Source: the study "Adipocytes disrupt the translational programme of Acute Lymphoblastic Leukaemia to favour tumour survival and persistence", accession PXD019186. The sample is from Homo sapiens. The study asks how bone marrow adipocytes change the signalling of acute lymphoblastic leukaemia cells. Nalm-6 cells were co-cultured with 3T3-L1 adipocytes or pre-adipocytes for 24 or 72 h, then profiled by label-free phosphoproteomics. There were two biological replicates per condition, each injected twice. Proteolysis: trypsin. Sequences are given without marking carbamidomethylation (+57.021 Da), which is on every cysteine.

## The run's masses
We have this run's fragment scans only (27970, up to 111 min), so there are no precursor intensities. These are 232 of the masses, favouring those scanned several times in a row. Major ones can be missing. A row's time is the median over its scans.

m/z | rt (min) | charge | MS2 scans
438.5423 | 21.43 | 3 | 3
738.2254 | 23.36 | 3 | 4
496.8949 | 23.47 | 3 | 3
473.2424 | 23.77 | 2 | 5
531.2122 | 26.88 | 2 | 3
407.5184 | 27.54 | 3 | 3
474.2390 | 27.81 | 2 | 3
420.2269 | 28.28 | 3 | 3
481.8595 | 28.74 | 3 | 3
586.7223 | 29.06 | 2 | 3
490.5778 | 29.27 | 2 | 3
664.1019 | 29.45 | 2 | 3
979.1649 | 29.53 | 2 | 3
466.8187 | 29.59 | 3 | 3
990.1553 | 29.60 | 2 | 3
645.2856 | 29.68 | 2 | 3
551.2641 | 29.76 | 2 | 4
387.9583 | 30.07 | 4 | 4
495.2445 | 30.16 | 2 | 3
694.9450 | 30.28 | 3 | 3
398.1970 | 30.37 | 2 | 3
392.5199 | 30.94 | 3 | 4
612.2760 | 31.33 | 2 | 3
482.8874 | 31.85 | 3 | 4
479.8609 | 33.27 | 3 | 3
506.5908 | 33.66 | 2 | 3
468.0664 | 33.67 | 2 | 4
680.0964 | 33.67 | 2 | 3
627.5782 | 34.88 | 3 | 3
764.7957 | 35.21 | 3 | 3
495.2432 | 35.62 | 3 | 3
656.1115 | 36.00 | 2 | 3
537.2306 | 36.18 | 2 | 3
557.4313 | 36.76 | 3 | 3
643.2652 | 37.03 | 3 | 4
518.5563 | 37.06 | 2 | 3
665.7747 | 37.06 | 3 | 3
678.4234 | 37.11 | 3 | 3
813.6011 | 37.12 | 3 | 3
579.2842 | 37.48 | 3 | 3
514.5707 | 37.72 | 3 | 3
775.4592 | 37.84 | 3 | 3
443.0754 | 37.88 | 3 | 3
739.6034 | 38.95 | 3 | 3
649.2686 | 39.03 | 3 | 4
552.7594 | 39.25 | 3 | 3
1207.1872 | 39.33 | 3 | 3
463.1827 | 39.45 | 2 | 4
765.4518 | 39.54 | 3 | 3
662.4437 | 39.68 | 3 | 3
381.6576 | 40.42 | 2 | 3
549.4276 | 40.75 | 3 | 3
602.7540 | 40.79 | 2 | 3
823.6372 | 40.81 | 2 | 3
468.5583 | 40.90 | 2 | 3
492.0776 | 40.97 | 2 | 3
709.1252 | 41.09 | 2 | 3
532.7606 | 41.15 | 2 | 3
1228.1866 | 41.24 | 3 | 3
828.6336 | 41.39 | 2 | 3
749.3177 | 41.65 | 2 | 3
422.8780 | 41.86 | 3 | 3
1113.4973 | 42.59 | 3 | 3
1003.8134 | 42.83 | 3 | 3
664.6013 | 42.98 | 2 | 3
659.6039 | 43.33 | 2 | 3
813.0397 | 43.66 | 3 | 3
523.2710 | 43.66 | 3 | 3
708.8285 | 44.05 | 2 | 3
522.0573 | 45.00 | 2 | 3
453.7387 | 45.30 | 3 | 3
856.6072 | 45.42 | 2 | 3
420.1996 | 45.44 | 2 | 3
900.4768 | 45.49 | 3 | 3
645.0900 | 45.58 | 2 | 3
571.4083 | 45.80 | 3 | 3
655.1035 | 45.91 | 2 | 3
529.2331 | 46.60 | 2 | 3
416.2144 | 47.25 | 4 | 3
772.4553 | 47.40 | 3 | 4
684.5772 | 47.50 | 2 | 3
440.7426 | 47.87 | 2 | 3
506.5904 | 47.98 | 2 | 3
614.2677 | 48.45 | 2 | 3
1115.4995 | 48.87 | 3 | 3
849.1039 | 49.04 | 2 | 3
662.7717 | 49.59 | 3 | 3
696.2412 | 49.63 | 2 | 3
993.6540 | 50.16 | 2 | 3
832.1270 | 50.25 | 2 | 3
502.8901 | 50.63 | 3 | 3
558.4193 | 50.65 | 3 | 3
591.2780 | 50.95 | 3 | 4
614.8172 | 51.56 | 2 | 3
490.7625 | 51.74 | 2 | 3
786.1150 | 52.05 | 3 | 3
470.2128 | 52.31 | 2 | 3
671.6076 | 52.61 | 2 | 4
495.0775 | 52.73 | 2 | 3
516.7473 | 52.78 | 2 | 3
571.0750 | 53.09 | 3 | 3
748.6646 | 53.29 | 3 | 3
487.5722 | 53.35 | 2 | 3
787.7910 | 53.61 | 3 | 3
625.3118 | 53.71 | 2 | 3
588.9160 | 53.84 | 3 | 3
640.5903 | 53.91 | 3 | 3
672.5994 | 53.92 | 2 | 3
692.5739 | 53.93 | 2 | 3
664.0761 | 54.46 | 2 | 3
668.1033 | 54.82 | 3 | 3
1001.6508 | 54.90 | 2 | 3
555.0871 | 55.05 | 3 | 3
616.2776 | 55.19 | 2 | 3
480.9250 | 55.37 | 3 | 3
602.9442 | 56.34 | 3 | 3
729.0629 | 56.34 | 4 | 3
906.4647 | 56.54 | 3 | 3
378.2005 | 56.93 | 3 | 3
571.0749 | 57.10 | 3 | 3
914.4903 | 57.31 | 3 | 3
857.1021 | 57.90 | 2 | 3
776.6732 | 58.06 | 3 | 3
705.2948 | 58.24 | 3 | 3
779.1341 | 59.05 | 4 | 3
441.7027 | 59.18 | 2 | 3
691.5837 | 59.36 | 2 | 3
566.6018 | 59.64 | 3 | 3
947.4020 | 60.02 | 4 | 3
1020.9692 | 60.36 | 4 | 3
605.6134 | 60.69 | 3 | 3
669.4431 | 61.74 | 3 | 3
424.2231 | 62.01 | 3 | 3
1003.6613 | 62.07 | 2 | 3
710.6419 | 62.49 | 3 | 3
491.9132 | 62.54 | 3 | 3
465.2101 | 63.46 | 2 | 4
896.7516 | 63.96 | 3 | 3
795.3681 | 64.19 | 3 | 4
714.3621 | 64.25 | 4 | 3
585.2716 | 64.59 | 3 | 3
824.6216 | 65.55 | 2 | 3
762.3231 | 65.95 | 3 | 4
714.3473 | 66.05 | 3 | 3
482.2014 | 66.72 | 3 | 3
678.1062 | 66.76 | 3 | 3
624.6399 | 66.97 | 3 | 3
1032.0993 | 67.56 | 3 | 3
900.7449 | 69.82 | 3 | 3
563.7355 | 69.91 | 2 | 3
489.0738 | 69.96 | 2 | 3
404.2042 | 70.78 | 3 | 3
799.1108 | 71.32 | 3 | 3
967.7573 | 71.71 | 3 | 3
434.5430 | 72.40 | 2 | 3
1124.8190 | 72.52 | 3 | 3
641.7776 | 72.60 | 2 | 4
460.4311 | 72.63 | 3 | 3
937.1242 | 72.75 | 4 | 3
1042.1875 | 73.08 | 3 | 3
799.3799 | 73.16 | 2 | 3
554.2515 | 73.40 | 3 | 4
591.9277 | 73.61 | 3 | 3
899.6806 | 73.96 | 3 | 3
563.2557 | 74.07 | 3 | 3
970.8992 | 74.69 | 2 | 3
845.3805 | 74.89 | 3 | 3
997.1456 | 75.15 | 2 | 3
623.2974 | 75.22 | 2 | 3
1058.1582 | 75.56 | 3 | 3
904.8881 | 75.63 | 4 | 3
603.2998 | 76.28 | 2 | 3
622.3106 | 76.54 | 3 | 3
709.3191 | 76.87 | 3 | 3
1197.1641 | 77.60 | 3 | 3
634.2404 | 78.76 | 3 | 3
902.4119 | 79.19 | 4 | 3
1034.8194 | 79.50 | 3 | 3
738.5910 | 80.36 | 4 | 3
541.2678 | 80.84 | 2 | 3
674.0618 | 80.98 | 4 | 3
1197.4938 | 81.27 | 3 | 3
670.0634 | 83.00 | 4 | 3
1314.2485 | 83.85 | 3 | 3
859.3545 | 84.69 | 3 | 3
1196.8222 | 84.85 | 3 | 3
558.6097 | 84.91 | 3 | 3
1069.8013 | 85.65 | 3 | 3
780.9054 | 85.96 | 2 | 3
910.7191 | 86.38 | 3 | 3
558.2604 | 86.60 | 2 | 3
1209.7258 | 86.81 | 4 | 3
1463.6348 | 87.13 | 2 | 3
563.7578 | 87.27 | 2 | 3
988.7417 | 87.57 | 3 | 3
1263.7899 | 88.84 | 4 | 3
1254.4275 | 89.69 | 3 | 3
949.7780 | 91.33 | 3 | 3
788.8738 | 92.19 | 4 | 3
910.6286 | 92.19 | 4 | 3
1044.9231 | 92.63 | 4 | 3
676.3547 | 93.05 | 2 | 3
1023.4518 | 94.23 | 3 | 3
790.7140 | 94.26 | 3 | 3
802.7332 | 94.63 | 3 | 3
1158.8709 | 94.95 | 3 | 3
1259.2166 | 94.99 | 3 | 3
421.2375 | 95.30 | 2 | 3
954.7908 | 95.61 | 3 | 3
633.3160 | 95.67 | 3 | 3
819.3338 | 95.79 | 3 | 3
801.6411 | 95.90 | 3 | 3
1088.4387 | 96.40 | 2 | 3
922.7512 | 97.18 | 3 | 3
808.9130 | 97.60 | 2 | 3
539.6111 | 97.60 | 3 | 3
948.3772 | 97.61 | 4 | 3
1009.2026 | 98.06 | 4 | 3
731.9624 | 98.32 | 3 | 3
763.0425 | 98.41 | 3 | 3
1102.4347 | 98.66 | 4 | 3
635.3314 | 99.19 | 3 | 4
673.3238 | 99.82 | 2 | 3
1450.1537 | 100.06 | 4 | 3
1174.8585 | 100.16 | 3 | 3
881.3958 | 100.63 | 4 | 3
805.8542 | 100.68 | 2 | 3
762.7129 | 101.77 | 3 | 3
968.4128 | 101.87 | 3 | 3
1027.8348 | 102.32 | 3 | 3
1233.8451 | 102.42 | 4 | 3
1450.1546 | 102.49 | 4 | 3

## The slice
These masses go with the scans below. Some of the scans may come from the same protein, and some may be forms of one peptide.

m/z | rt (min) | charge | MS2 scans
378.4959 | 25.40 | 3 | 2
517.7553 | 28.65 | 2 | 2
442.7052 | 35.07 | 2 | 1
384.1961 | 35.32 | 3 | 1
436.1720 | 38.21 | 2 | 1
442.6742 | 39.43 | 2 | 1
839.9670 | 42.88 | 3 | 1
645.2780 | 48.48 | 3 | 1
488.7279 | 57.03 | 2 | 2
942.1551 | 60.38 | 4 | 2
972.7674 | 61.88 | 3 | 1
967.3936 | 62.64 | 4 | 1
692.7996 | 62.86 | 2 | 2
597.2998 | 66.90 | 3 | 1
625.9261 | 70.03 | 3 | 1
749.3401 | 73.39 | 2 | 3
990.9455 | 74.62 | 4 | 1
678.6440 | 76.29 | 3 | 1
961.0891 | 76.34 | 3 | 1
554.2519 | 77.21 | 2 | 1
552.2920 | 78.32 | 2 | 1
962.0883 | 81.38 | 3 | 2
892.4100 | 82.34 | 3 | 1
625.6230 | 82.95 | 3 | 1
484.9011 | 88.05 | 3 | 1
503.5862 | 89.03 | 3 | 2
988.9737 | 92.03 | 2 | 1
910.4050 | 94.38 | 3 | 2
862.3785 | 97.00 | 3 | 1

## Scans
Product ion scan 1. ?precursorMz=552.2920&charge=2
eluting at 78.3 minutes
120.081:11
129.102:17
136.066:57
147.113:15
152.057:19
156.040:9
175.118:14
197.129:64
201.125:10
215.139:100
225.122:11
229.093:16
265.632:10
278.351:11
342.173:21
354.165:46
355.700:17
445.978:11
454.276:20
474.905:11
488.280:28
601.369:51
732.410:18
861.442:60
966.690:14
Assigned peaks: y1 +K (147.113) | y4 +NNL (488.280) | y5 +L (601.369) | y6 +M (732.410) | y7 +E (861.442) | y1-H2O (129.102) | b2-H2O (225.122) | b3-H2O (354.165) | a2 (215.139) | int NN (229.093)
Best hit: EIEMLNNLK
Probability: 98%
Protein: Dedicator of cytokinesis protein 2 (DOCK2, Q92608)

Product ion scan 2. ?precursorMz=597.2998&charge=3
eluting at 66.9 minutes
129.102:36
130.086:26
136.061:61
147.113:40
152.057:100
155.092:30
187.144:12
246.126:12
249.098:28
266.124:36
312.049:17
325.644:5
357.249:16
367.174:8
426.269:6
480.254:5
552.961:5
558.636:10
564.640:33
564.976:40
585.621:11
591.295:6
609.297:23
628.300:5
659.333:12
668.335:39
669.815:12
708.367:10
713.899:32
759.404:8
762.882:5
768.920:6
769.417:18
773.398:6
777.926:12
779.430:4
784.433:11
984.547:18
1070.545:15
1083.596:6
Assigned peaks: y1 +K (147.113) | y3 +PL (357.249) | y10++ (591.295) | y13++ +TLE (762.882) | b2 +HQ (266.124) | b3 +T (367.174) | b4 +L (480.254) | b5 +E (609.297) | b6 +V (708.367) | y1-H2O (129.102) | y1-NH3 (130.086) | y4-H3PO4 (426.269) | y7-H3PO4 (784.433) | y9-H3PO4 (984.547) | y13-H3PO4++ (713.899) | y14-H3PO4++ (777.926) | b2-NH3 (249.098) | b12-H3PO4++ (668.335) | b14-H3PO4++ (773.398) | p-H3PO4+++ (564.640) | p-H3PO4+++ 13C (564.976)
Best hit: HQTLEVSLSRDS[Phospho]PLK
Probability: 95%
Competing matches: HQTLEVSLS[Phospho]RDSPLK 5%
Protein: NFATC2-interacting protein (NFATC2IP, Q8NCF5)

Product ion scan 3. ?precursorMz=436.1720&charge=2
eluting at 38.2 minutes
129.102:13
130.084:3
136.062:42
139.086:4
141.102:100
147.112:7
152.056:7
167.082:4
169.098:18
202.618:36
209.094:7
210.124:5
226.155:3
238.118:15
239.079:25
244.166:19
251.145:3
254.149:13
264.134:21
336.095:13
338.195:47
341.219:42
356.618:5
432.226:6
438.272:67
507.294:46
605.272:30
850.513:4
Assigned peaks: y1 +K (147.112) | y2 +P (244.166) | y3 +P (341.219) | y4 +P (438.272) | y5 +S[Phospho] (605.272) | y1-H2O (129.102) | y1-NH3 (130.084) | y2-H2O (226.155) | y5-H3PO4 (507.294) | y5-H3PO4++ (254.149) | b2-H3PO4 (169.098) | b3-H3PO4 (336.095) | a2 (239.079)
Best hit: S[Phospho]VS[Phospho]PPPK
Probability: 99%
Protein: Serine/arginine-rich splicing factor 6 (SRSF6, Q13247)

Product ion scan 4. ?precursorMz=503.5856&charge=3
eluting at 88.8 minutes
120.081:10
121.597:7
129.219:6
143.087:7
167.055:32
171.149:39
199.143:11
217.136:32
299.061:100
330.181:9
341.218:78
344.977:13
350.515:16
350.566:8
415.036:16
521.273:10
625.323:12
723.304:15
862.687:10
Assigned peaks: y3 +PPK (341.218) | y6 +SQS[Phospho] (723.304) | b2 +VV (199.143) | b3 +M (330.181) | y6-H3PO4 (625.323) | a2 (171.149)
Best hit: VVMLETLSQS[Phospho]PPK
Probability: 60%
Competing matches: VVMLETLS[Phospho]QSPPK 20%; something unlisted 20%
Protein: Poly(rC)-binding protein 2 (PCBP2, Q15366), if the peptide is right

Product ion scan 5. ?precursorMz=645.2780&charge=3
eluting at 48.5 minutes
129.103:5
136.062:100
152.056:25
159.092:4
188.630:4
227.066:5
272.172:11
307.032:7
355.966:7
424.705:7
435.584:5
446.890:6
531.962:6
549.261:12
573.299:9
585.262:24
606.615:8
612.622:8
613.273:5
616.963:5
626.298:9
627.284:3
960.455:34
Assigned peaks: y2 +PR (272.172) | y5 +AET (573.299) | y9 (960.455) | y10++ +H (549.261) | y12++ +PG (626.298) | b5-H3PO4 (585.262) | p-H3PO4+++ (612.622) | imm(W) (159.092)
Best hit: TERDT[Phospho]PGHGSGWAETPR
Probability: 75%
Competing matches: T[Phospho]ERDTPGHGSGWAETPR 15%
Protein: Splicing factor 3B subunit 1 (SF3B1, O75533)

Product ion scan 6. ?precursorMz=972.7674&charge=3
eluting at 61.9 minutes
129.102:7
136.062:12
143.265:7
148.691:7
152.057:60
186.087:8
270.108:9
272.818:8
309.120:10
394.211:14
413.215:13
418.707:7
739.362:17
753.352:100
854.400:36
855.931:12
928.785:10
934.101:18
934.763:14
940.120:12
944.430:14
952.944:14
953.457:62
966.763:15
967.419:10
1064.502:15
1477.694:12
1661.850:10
Assigned peaks: y3 +HEK (413.215) | y6 +PQD (753.352) | y7 +T (854.400) | y13 (1477.694) | y13++ (739.362) | b2 +QG (186.087) | y1-H2O (129.102) | y9-NH3 (1064.502) | y18-H3PO4++ (952.944) | p-H2O+++ (966.763)
Best hit: QGASIQGGSQPGGFS[Phospho]PGQNQVTPQDHEK
Probability: 85%
Competing matches: something unlisted 15%
Protein: Cleavage stimulation factor subunit 2 (CSTF2, P33240)

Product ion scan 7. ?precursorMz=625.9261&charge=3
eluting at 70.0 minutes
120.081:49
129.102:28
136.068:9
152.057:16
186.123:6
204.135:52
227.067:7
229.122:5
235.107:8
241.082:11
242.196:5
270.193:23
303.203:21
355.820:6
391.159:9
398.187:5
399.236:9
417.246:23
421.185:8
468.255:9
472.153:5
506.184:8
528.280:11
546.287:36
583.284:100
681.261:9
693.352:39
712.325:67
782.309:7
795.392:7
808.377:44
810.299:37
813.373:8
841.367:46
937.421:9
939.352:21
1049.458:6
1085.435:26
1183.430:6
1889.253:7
Assigned peaks: y2 +GK (204.135) | y3 +V (303.203) | y4 +N (417.246) | y5 +E (546.287) | y6 +F (693.352) | y7 +D (808.377) | y8 +E (937.421) | b2 +RI (270.193) | b3 +E (399.236) | b5 +S[Phospho]D (681.261) | b6 +E (810.299) | b7 +E (939.352) | b9 +ED (1183.430) | y1-H2O (129.102) | y2-H2O (186.123) | y5-H2O (528.280) | y9-NH3 (1049.458) | b4-H3PO4 (468.255) | b5-H3PO4 (583.284) | b6-H3PO4 (712.325) | b7-H3PO4 (841.367) | b7-H3PO4++ (421.185) | b9-H3PO4 (1085.435) | a2 (242.196) | a6 (782.309) | int FEN (391.159) | imm(F) (120.081)
Best hit: RIES[Phospho]DEEEDFENVGK
Probability: 99%
Protein: Remodeling and spacing factor 1 (RSF1, Q96T23)

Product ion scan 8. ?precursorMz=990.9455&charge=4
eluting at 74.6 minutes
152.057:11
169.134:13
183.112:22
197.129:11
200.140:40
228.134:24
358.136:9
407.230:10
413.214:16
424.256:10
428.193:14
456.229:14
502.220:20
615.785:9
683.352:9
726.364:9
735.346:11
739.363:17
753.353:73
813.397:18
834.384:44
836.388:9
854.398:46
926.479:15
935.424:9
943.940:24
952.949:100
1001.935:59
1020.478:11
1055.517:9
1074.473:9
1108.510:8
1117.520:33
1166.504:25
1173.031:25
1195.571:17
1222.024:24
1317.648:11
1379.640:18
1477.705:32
Against scan 6, this peptide measures about 1044.47 Da heavier. Recurring here: scan 6's y3, y6, y7, y13 and y13++.
Assigned peaks: y3 +HEK (413.214) | y6 +PQD (753.353) | y7 +T (854.398) | y10 +NQV (1195.571) | y13 +PGQ (1477.705) | y13++ (739.363) | y18++ (1001.935) | y22++ (1166.504) | y31+++ (1074.473) | b2 +QV (228.134) | b4 +PV (424.256) | b6 +MQ (683.352) | y6-H2O (735.346) | y7-H2O (836.388) | y18-H3PO4++ (952.949) | y22-H3PO4++ (1117.520) | y23-NH3++ (1222.024) | b4-NH3 (407.230) | a2 (200.140) | int VP-CO (169.134) | int VP (197.129) | int PVMQ (456.229)
Best hit: QVPVMQGTGM[Oxidation]QGASIQGGSQPGGFS[Phospho]PGQNQVTPQDHEK
Probability: 75%
Competing matches: QVPVM[Oxidation]QGTGMQGASIQGGSQPGGFS[Phospho]PGQNQVTPQDHEK 15%
Protein: Cleavage stimulation factor subunit 2 (CSTF2, P33240)

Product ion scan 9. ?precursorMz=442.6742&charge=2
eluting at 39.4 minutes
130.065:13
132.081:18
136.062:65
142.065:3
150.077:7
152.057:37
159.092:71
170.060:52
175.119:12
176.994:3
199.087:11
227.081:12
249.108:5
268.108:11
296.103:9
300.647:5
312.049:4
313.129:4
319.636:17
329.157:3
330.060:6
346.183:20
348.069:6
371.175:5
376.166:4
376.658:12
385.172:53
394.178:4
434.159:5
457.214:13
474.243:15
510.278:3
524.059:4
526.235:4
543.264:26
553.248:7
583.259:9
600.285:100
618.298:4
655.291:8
Assigned peaks: y1 +R (175.119) | y3 +GN (346.183) | y4 +Q (474.243) | y3-NH3 (329.157) | y4-NH3 (457.214) | y5-H3PO4 (543.264) | y6-H3PO4 (600.285) | y6-H3PO4++ (300.647) | b3-H3PO4 (313.129) | p-NH3++ (434.159) | imm(W) (159.092)
Best hit: WGS[Phospho]QGNR
Probability: 99%
Protein: Differentially expressed in FDCP 6 homolog (DEF6, Q9H4E7)

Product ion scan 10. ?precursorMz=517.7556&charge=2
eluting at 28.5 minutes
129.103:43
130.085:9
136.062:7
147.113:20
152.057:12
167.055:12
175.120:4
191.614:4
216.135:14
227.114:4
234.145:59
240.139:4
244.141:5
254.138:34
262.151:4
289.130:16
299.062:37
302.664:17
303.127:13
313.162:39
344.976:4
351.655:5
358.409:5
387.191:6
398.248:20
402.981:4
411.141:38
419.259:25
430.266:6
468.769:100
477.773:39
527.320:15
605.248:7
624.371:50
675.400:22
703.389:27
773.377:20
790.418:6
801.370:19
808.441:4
Assigned peaks: y1 +K (147.113) | y2 +S (234.145) | y4 +PV (430.266) | y5 +P (527.320) | y6 +P (624.371) | b2 +SR (244.141) | b3 +S[Phospho] (411.141) | b5 +PP (605.248) | b5++ (303.127) | b6++ +P (351.655) | b7 +V (801.370) | y1-H2O (129.103) | y1-NH3 (130.085) | y2-H2O (216.135) | b2-NH3 (227.114) | b3-H3PO4 (313.162) | b5-H3PO4++ (254.138) | b6-H3PO4++ (302.664) | b7-H3PO4 (703.389) | b8-H3PO4 (790.418) | a7 (773.377) | p-H3PO4++ (468.769)
Best hit: SRS[Phospho]PPPVSK
Probability: 99%
Protein: Serine/arginine-rich splicing factor 2 (SRSF2, Q01130)

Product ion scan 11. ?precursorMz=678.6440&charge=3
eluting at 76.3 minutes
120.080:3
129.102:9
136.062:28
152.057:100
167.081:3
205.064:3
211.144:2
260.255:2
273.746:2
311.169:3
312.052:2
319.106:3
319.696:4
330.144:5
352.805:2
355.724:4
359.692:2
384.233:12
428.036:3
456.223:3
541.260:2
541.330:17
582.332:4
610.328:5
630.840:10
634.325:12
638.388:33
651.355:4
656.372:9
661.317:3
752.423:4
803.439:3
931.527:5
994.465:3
Assigned peaks: y5 (541.330) | y6 +P (638.388) | y6++ (319.696) | y7 +N (752.423) | b2 +M[Oxidation]G (205.064) | b3 +N (319.106) | y1-H2O (129.102) | int PVN (311.169)
Best hit: M[Oxidation]GNLQNS[Phospho]PVNMNPPPLSK
Probability: 85%
Competing matches: something unlisted 15%
Protein: Nuclear receptor coactivator 2 (NCOA2, Q15596)

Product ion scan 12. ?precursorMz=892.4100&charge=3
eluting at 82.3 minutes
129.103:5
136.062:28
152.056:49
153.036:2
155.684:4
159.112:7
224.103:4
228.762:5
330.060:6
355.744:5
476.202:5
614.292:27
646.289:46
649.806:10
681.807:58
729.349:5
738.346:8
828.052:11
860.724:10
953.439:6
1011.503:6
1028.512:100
Assigned peaks: nothing assigned
Best hit: none found

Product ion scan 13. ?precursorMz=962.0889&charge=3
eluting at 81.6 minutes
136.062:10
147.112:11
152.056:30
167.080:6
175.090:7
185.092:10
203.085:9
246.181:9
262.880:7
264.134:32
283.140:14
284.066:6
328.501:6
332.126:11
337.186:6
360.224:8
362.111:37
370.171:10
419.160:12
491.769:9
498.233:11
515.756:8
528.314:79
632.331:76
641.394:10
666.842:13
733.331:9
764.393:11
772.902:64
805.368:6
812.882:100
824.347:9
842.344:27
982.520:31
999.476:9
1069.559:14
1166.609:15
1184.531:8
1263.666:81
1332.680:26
Assigned peaks: y1 +K (147.112) | y2 +V (246.181) | y3 +N (360.224) | y5 +PA (528.314) | y6 +L (641.394) | y9 +PDE (982.520) | y9++ (491.769) | y10 +S (1069.559) | y11 +P (1166.609) | y12 +P (1263.666) | y12++ (632.331) | y15++ +PPS[Phospho] (812.882) | b2 +MA (203.085) | b3 +E (332.126) | b4 +S (419.160) | y13-H3PO4 (1332.680) | y13-H3PO4++ (666.842) | a2 (175.090) | int SP-H2O (167.080) | int SP (185.092) | int PAN (283.140) | int PPS[Phospho] (362.111) | int PSGQ (370.171) | int PSGQQ (498.233)
Best hit: MAESPCSPSGQQPPS[Phospho]PPSPDELPANVK
Probability: 65%
Competing matches: MAESPCS[Phospho]PSGQQPPSPPSPDELPANVK 25%; MAESPCSPS[Phospho]GQQPPSPPSPDELPANVK 5%
Protein: Protein scribble homolog (SCRIB, Q14160)

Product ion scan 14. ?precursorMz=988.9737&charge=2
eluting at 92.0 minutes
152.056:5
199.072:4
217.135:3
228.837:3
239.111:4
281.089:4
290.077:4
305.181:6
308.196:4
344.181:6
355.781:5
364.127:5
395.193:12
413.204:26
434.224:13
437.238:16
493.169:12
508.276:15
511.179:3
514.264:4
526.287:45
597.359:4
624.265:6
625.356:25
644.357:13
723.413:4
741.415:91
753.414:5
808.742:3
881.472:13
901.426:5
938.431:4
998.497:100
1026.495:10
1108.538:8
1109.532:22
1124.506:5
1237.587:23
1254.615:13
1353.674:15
Assigned peaks: y3 +ASK (305.181) | y4 +E (434.224) | y6 +PI (644.357) | y7 +P (741.415) | y9 +PC (998.497) | y11 +QQ (1254.615) | y12 +V (1353.674) | b2 +S[Phospho]L (281.089) | b4 +TE (511.179) | b5 +L (624.265) | y10-H2O (1108.538) | y10-NH3 (1109.532) | y11-NH3 (1237.587) | b3-H2O (364.127) | b4-H3PO4 (413.204) | b4-H2O (493.169) | b5-H3PO4 (526.287) | b6-H3PO4 (625.356) | b7-H3PO4 (753.414) | b8-H3PO4 (881.472) | int PPI (308.196) | int LTE (344.181) | int PPIE (437.238) | int PPIEA (508.276)
Best hit: S[Phospho]LTELVQQPCPPIEASK
Probability: 98%
Protein: Homeobox protein cut-like 1 (CUX1, P39880)

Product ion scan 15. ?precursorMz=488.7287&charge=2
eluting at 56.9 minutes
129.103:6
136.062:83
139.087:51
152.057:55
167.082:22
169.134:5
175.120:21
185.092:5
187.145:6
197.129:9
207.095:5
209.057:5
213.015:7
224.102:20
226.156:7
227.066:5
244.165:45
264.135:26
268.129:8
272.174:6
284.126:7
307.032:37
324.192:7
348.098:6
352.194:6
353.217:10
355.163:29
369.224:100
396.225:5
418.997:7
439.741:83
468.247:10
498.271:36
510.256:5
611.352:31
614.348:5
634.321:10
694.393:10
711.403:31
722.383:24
Assigned peaks: y1 +R (175.120) | y2 +P (272.174) | y3 +P (369.224) | y4 +E (498.271) | y5 +L (611.352) | y3-NH3 (352.194) | y6-H2O (694.393) | y7-H2O++ (396.225) | b2-H3PO4 (167.082) | b3-H3PO4 (268.129) | b3-H2O (348.098) | b5-H3PO4 (510.256) | p-H3PO4++ (439.741)
Best hit: S[Phospho]PTLEPPR
Probability: 65%
Competing matches: SPT[Phospho]LEPPR 35%
Protein: Nonsense-mediated mRNA decay factor SMG5 (SMG5, Q9UPR3)

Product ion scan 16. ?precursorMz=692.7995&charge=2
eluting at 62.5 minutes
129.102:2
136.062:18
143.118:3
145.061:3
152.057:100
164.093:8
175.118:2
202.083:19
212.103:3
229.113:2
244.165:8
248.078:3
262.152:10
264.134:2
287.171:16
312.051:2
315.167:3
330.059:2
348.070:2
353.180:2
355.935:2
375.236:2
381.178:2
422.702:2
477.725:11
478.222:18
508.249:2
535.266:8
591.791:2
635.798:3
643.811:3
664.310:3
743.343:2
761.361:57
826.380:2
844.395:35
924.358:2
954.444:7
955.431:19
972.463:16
Assigned peaks: y1 +R (175.118) | y2 +S (262.152) | y3 +L (375.236) | y4 +C (535.266) | y5 +E (664.310) | y6 +P (761.361) | b2 +SG (145.061) | b3 +G (202.083) | b4 +L (315.167) | y6-H2O (743.343) | y7-H3PO4 (844.395) | y7-H2O (924.358) | y7-H3PO4++ (422.702) | y8-H3PO4 (972.463) | a4 (287.171) | p-H3PO4++ (643.811)
Best hit: SGGLQT[Phospho]PECLSR
Probability: 99%
Protein: Forkhead box protein K1 (FOXK1, P85037)

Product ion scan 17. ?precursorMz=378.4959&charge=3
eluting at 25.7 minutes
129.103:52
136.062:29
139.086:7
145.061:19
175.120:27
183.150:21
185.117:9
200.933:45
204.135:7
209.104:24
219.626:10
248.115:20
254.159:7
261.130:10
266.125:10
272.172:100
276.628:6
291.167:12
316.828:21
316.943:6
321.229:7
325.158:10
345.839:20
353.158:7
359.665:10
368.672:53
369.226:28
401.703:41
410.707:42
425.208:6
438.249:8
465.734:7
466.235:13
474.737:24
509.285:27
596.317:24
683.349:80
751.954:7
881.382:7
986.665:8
Assigned peaks: y1 +R (175.120) | y2 +P (272.172) | y3 +P (369.226) | y3++ (185.117) | b2 +SG (145.061) | b4 +AH (353.158) | y4-H3PO4 (438.249) | y4-H3PO4++ (219.626) | y5-H3PO4 (509.285) | y6-H3PO4 (596.317) | y7-H3PO4 (683.349) | y8-H3PO4++ (410.707) | y10-H3PO4++ (474.737) | p-H3PO4+++ (345.839) | int AH (209.104) | int GAH (266.125)
Best hit: SGAHSSAS[Phospho]PPR
Probability: 98%
Protein: Negative elongation factor E (NELFE, P18615)

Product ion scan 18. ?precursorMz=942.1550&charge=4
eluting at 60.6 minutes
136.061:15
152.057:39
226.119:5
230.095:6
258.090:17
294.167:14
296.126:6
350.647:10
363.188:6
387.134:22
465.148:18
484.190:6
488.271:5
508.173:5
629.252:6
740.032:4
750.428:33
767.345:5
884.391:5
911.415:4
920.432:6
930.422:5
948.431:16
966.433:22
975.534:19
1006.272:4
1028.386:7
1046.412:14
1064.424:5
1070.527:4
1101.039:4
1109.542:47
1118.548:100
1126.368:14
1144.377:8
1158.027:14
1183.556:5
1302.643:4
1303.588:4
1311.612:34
Assigned peaks: y6 (750.428) | y8 +PQ (975.534) | y8++ (488.271) | y21++ (1118.548) | y24++ +PCE (1311.612) | b2 +RH (294.167) | b7++ (465.148) | b9 +SQ (1144.377) | y21-H2O++ (1109.542) | b3-H3PO4 (363.188) | b5-H3PO4 (629.252) | b9-H2O (1126.368) | int QP (226.119) | int PC-CO (230.095) | int PC (258.090) | int PCE (387.134)
Best hit: RHS[Phospho]S[Phospho]VSDSQPCEPPSVGTEYSQGASPQPQHQLK
Probability: 70%
Competing matches: RHS[Phospho]SVS[Phospho]DSQPCEPPSVGTEYSQGASPQPQHQLK 15%; something unlisted 15%
Protein: Homeobox protein cut-like 1 (CUX1, P39880)

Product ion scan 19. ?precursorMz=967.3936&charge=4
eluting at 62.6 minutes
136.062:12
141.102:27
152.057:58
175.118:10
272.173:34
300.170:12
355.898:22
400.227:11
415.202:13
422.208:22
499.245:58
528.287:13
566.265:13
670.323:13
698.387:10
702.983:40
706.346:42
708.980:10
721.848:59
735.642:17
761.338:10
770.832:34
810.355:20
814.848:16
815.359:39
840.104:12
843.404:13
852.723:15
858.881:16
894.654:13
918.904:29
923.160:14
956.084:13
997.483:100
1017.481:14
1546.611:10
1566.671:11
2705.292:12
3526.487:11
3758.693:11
Assigned peaks: y1 +R (175.118) | y8 (706.346) | y9 +H (843.404) | y9++ (422.208) | y11 +PG (997.483) | y11++ (499.245) | y16++ (770.832) | b2 +IW (300.170) | b3 +D (415.202) | y16-H3PO4++ (721.848) | b9-H3PO4 (1017.481) | a2 (272.173)
Best hit: IWDPT[Phospho]PSHTPAGAAT[Phospho]PGRGDT[Phospho]PGHAT[Phospho]PGHGGATSSAR
Probability: 20%
Competing matches: IWDPTPSHT[Phospho]PAGAAT[Phospho]PGRGDT[Phospho]PGHAT[Phospho]PGHGGATSSAR 15%; IWDPTPS[Phospho]HTPAGAAT[Phospho]PGRGDT[Phospho]PGHAT[Phospho]PGHGGATSSAR 10%; something unlisted 55%
Protein: Splicing factor 3B subunit 1 (SF3B1, O75533), if the peptide is right

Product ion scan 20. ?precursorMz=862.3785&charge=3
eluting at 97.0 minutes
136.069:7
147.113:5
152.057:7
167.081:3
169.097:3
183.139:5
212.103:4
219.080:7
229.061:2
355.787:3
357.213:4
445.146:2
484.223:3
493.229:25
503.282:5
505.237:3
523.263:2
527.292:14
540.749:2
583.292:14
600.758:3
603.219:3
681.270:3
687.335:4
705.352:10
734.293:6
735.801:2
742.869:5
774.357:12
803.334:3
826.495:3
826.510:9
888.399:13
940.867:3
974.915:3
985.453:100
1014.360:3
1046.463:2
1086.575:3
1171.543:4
Assigned peaks: y5 (527.292) | y7 +SC (774.357) | y8 +N (888.399) | y9 +P (985.453) | y9++ (493.229) | y11 +SV (1171.543) | b2 +SM (219.080) | b6 (681.270) | b5-H3PO4 (484.223) | b6-H3PO4 (583.292) | int PA (169.097) | int PN (212.103)
Best hit: SMVS[Phospho]PVPS[Phospho]PTGTISVPNSCPASPR
Probability: 60%
Competing matches: SMVS[Phospho]PVPSPTGT[Phospho]ISVPNSCPASPR 15%; SMVS[Phospho]PVPSPT[Phospho]GTISVPNSCPASPR 10%; something unlisted 15%
Protein: Forkhead box protein K1 (FOXK1, P85037)

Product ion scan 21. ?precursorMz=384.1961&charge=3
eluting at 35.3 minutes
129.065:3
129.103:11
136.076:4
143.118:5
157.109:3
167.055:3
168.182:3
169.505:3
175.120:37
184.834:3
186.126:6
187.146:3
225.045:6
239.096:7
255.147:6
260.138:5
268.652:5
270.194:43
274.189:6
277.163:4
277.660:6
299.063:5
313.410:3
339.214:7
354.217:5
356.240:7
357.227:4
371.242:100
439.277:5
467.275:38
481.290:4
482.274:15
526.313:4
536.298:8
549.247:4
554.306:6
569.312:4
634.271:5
Assigned peaks: y1 +R (175.120) | y2 +V (274.189) | y3 +P (371.242) | y3++ (186.126) | b2 +RI (270.194) | y1-H2O (157.109) | y3-NH3 (354.217) | y4-H2O (481.290) | y4-NH3 (482.274) | y5-NH3 (569.312) | b3-H3PO4 (339.214) | b4-H3PO4 (467.275) | b5-H3PO4 (554.306) | b5-H2O (634.271) | b5-H3PO4++ (277.660)
Best hit: RIS[Phospho]QSQPVR
Probability: 65%
Competing matches: RISQS[Phospho]QPVR 30%
Protein: E3 ubiquitin-protein ligase UBR5 (UBR5, O95071)

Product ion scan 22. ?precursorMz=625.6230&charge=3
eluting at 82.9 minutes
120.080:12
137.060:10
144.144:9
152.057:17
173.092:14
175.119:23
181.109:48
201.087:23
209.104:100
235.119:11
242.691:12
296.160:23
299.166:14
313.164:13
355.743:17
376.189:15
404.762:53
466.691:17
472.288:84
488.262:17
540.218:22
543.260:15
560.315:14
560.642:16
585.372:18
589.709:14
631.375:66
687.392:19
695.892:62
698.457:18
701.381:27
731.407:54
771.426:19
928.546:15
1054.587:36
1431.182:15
Assigned peaks: y1 +R (175.119) | y4 +PLS (472.288) | y5 +L (585.372) | y6 +L (698.457) | y8 +TE (928.546) | b2 +HA (209.104) | y10-H3PO4 (1054.587) | b5-H3PO4 (488.262) | b6-H3PO4++ (313.164) | b10-H3PO4++ (540.218) | a2 (181.109)
Best hit: HAPS[Phospho]LHGS[Phospho]TELLPLSR
Probability: 90%
Competing matches: HAPS[Phospho]LHGST[Phospho]ELLPLSR 5%
Protein: Rab GTPase-binding effector protein 2 (RABEP2, Q9H5N1)

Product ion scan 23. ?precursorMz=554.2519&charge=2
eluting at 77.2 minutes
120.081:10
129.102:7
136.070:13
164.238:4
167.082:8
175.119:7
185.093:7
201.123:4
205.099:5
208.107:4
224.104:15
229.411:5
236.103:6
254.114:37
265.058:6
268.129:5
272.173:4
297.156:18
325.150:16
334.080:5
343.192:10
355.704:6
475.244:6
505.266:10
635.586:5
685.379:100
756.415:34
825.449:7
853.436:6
Assigned peaks: y1 +R (175.119) | y3 +NW (475.244) | y5 +PI (685.379) | y5++ (343.192) | y6 +A (756.415) | b2 +S[Phospho]P (265.058) | b2-H3PO4 (167.082) | b3-H3PO4 (254.114) | b3-H2O (334.080) | b4-H3PO4 (325.150) | p-H3PO4++ (505.266) | int PS (185.093)
Best hit: S[Phospho]PSAPINWR
Probability: 75%
Competing matches: SPS[Phospho]APINWR 20%
Protein: Mitogen-activated protein kinase kinase kinase 3 (MAP3K3, Q99759)

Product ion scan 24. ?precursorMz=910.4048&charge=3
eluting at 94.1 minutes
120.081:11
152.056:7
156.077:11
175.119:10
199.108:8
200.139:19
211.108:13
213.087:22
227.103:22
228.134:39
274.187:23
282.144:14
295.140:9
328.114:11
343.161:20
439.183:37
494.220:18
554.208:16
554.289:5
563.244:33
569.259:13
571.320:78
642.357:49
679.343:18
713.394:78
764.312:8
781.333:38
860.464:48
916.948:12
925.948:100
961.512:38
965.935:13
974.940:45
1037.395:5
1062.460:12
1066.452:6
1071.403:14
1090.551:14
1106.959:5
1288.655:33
Assigned peaks: y1 +R (175.119) | y2 +V (274.187) | y5 +PAE (571.320) | y6 +A (642.357) | y7 +A (713.394) | y8 +F (860.464) | y9 +T (961.512) | y10 +E (1090.551) | y12 +PT (1288.655) | y18++ (974.940) | b2 +NL (228.134) | b3 +D (343.161) | b7 (781.333) | y5-NH3 (554.289) | y13-H3PO4++ (679.343) | y18-H3PO4++ (925.948) | y18-H2O++ (965.935) | b2-NH3 (211.108) | b7-NH3 (764.312) | a2 (200.139) | int PT (199.108) | int DP (213.087) | int PE (227.103) | int PPS (282.144) | int DPD (328.114) | int PDPE (439.183) | imm(F) (120.081)
Best hit: NLDPDPEPPSPDS[Phospho]PTETFAAPAEVR
Probability: 90%
Competing matches: NLDPDPEPPS[Phospho]PDSPTETFAAPAEVR 10%
Protein: Spindlin interactor and repressor of chromatin-binding protein (SPINDOC, Q9BUA3)

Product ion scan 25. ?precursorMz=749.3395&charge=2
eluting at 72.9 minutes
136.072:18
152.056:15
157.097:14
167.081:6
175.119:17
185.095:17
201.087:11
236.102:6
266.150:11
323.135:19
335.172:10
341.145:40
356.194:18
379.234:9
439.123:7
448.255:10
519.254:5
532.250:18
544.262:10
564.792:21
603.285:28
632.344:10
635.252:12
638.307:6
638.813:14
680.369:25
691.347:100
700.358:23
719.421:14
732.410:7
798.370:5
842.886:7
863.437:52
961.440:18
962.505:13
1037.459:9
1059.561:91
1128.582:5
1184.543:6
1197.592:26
Assigned peaks: y1 +R (175.119) | y5 (532.250) | y6 +A (603.285) | y8 +IF (863.437) | y9 +V (962.505) | y10 +P (1059.561) | b2 +PS (185.095) | b4 +SS[Phospho] (439.123) | y11-H3PO4 (1128.582) | y11-H3PO4++ (564.792) | b2-H2O (167.081) | b4-H3PO4 (341.145) | a2 (157.097) | p-H3PO4++ (700.358)
Best hit: PSSS[Phospho]PVIFAGGQDR
Probability: 95%
Protein: Poly(rC)-binding protein 2 (PCBP2, Q15366)

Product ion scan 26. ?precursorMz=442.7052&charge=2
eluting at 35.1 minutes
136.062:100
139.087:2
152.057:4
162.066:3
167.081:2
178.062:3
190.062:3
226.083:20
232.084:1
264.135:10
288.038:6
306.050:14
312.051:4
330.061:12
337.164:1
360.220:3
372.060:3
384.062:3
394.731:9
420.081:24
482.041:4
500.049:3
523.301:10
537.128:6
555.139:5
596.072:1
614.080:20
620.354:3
Assigned peaks: y5 (523.301) | y6 +P (620.354) | b2-H3PO4 (167.081) | b3-H3PO4 (264.135)
Best hit: PS[Phospho]PPPPGR
Probability: 75%
Competing matches: something unlisted 25%
Protein: Protein SAAL1 (SAAL1, Q96ER3), if the peptide is right

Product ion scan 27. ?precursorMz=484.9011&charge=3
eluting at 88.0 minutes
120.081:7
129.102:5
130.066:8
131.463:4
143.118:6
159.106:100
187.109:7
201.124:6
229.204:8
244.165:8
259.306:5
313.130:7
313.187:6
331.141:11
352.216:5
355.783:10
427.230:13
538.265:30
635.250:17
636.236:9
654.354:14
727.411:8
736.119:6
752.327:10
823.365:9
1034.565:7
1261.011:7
Assigned peaks: y2 +PK (244.165) | y6 (752.327) | y7 +A (823.365) | b2 +SV (187.109) | y1-H2O (129.102) | y3-H3PO4 (313.187) | y4-H3PO4 (427.230) | y5-H2O (635.250) | y5-NH3 (636.236) | y6-H3PO4 (654.354) | int WGS-H2O (313.130) | int WGS (331.141)
Best hit: SVWGSLAVQNS[Phospho]PK
Probability: 99%
Protein: Negative elongation factor E (NELFE, P18615)

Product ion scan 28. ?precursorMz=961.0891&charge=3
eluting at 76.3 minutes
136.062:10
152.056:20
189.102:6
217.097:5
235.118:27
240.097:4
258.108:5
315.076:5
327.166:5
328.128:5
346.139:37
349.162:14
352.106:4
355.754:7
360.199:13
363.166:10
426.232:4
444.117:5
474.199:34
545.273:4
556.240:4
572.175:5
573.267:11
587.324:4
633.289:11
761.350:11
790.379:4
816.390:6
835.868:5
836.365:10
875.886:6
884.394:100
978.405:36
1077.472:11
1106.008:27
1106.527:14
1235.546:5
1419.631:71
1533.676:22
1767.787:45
Assigned peaks: y3 +ANR (360.199) | y6 +GTD (633.289) | y8 +GA (761.350) | y10 +GC (978.405) | y11 +V (1077.472) | y13 +SA (1235.546) | y15 +PS (1419.631) | y16 +N (1533.676) | y17++ +H (835.868) | y18 +P (1767.787) | y18++ (884.394) | y23++ (1106.008) | b2 +S[Phospho]F (315.076) | b3 +E (444.117) | b4 +Q (572.175) | y18-NH3++ (875.886) | b2-H3PO4 (217.097) | b3-H3PO4 (346.139) | b4-H3PO4 (474.199) | b5-H3PO4 (573.267) | b8-H3PO4 (816.390) | int PH (235.118) | int EQ-H2O (240.097) | int EQ (258.108) | int PHN (349.162)
Best hit: S[Phospho]FEQVSGVTVPHNPSSAVGCGAGTDANR
Probability: 99%
Protein: Hyccin (HYCC1, Q9BYI3)

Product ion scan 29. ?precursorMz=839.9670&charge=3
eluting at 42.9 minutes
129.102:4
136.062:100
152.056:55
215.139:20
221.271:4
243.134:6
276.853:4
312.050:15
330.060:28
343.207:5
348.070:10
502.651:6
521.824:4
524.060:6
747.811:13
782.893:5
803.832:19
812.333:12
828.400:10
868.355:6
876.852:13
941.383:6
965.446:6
Assigned peaks: y3 +PAR (343.207) | y8 (828.400) | y9 +H (965.446) | b2 +IE (243.134) | y14-H3PO4++ (747.811) | y15-H3PO4++ (812.333) | y16-H3PO4++ (876.852) | y17-H3PO4++ (941.383) | a2 (215.139)
Best hit: IET[Phospho]DEEES[Phospho]CDNAHGDANQPAR
Probability: 90%
Protein: Remodeling and spacing factor 1 (RSF1, Q96T23)

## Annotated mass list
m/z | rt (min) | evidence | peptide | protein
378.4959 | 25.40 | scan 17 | SGAHSSAS[Phospho]PPR | NELFE
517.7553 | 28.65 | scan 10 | SRS[Phospho]PPPVSK | SRSF2
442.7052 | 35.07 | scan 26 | PS[Phospho]PPPPGR (uncertain) | SAAL1, if the peptide is right
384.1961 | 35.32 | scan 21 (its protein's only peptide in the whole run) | RIS[Phospho]QSQPVR (site uncertain) | UBR5 (rests on one peptide)
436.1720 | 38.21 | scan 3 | S[Phospho]VS[Phospho]PPPK | SRSF6
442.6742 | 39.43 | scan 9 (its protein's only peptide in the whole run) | WGS[Phospho]QGNR | DEF6 (rests on one peptide)
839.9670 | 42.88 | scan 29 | IET[Phospho]DEEES[Phospho]CDNAHGDANQPAR | RSF1
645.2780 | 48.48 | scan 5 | TERDT[Phospho]PGHGSGWAETPR (site uncertain) | SF3B1
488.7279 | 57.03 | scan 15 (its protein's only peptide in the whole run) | S[Phospho]PTLEPPR (site uncertain) | SMG5 (rests on one peptide)
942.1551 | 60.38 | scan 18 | RHS[Phospho]S[Phospho]VSDSQPCEPPSVGTEYSQGASPQPQHQLK (site uncertain) | CUX1
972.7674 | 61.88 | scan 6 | QGASIQGGSQPGGFS[Phospho]PGQNQVTPQDHEK | CSTF2
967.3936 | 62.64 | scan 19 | IWDPT[Phospho]PSHTPAGAAT[Phospho]PGRGDT[Phospho]PGHAT[Phospho]PGHGGATSSAR (only a guess) | SF3B1, if the peptide is right
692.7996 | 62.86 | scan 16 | SGGLQT[Phospho]PECLSR | FOXK1
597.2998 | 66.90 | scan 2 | HQTLEVSLSRDS[Phospho]PLK (site uncertain) | NFATC2IP
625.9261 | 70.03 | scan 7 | RIES[Phospho]DEEEDFENVGK | RSF1
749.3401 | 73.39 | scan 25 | PSSS[Phospho]PVIFAGGQDR | PCBP2
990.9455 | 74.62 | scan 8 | QVPVMQGTGM[Oxidation]QGASIQGGSQPGGFS[Phospho]PGQNQVTPQDHEK (site uncertain) | CSTF2
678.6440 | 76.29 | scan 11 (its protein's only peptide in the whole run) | M[Oxidation]GNLQNS[Phospho]PVNMNPPPLSK | NCOA2 (rests on one peptide)
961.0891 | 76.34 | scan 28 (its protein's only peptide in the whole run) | S[Phospho]FEQVSGVTVPHNPSSAVGCGAGTDANR | HYCC1 (rests on one peptide)
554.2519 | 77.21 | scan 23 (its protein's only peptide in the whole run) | S[Phospho]PSAPINWR (site uncertain) | MAP3K3 (rests on one peptide)
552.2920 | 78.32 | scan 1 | EIEMLNNLK | DOCK2
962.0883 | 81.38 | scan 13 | MAESPCSPSGQQPPS[Phospho]PPSPDELPANVK (site uncertain) | SCRIB
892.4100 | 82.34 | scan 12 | unknown | -
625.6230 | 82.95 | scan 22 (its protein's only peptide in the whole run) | HAPS[Phospho]LHGS[Phospho]TELLPLSR (site uncertain) | RABEP2 (rests on one peptide)
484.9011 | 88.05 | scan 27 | SVWGSLAVQNS[Phospho]PK | NELFE
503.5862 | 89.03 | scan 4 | VVMLETLSQS[Phospho]PPK (uncertain) | PCBP2, if the peptide is right
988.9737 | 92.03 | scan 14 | S[Phospho]LTELVQQPCPPIEASK | CUX1
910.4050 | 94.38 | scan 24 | NLDPDPEPPSPDS[Phospho]PTETFAAPAEVR (site uncertain) | SPINDOC
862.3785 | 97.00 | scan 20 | SMVS[Phospho]PVPS[Phospho]PTGTISVPNSCPASPR (site uncertain) | FOXK1

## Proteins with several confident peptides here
- Scans 6 and 8: 2 peptides of Cleavage stimulation factor subunit 2 (CSTF2, P33240). These scans cover residues 500-537 of its 577 residues.
- Scans 7 and 29: 2 peptides of Remodeling and spacing factor 1 (RSF1, Q96T23). These scans cover residues 1303-1323 and 1342-1356 of its 1441 residues.
- Scans 14 and 18: 2 peptides of Homeobox protein cut-like 1 (CUX1, P39880). These scans cover residues 1069-1085 and 1213-1245 of its 1505 residues.
- Scans 16 and 20: 2 peptides of Forkhead box protein K1 (FOXK1, P85037). These scans cover residues 236-259 and 431-442 of its 733 residues.
- Scans 17 and 27: 2 peptides of Negative elongation factor E (NELFE, P18615). These scans cover residues 174-184 and 343-355 of its 380 residues.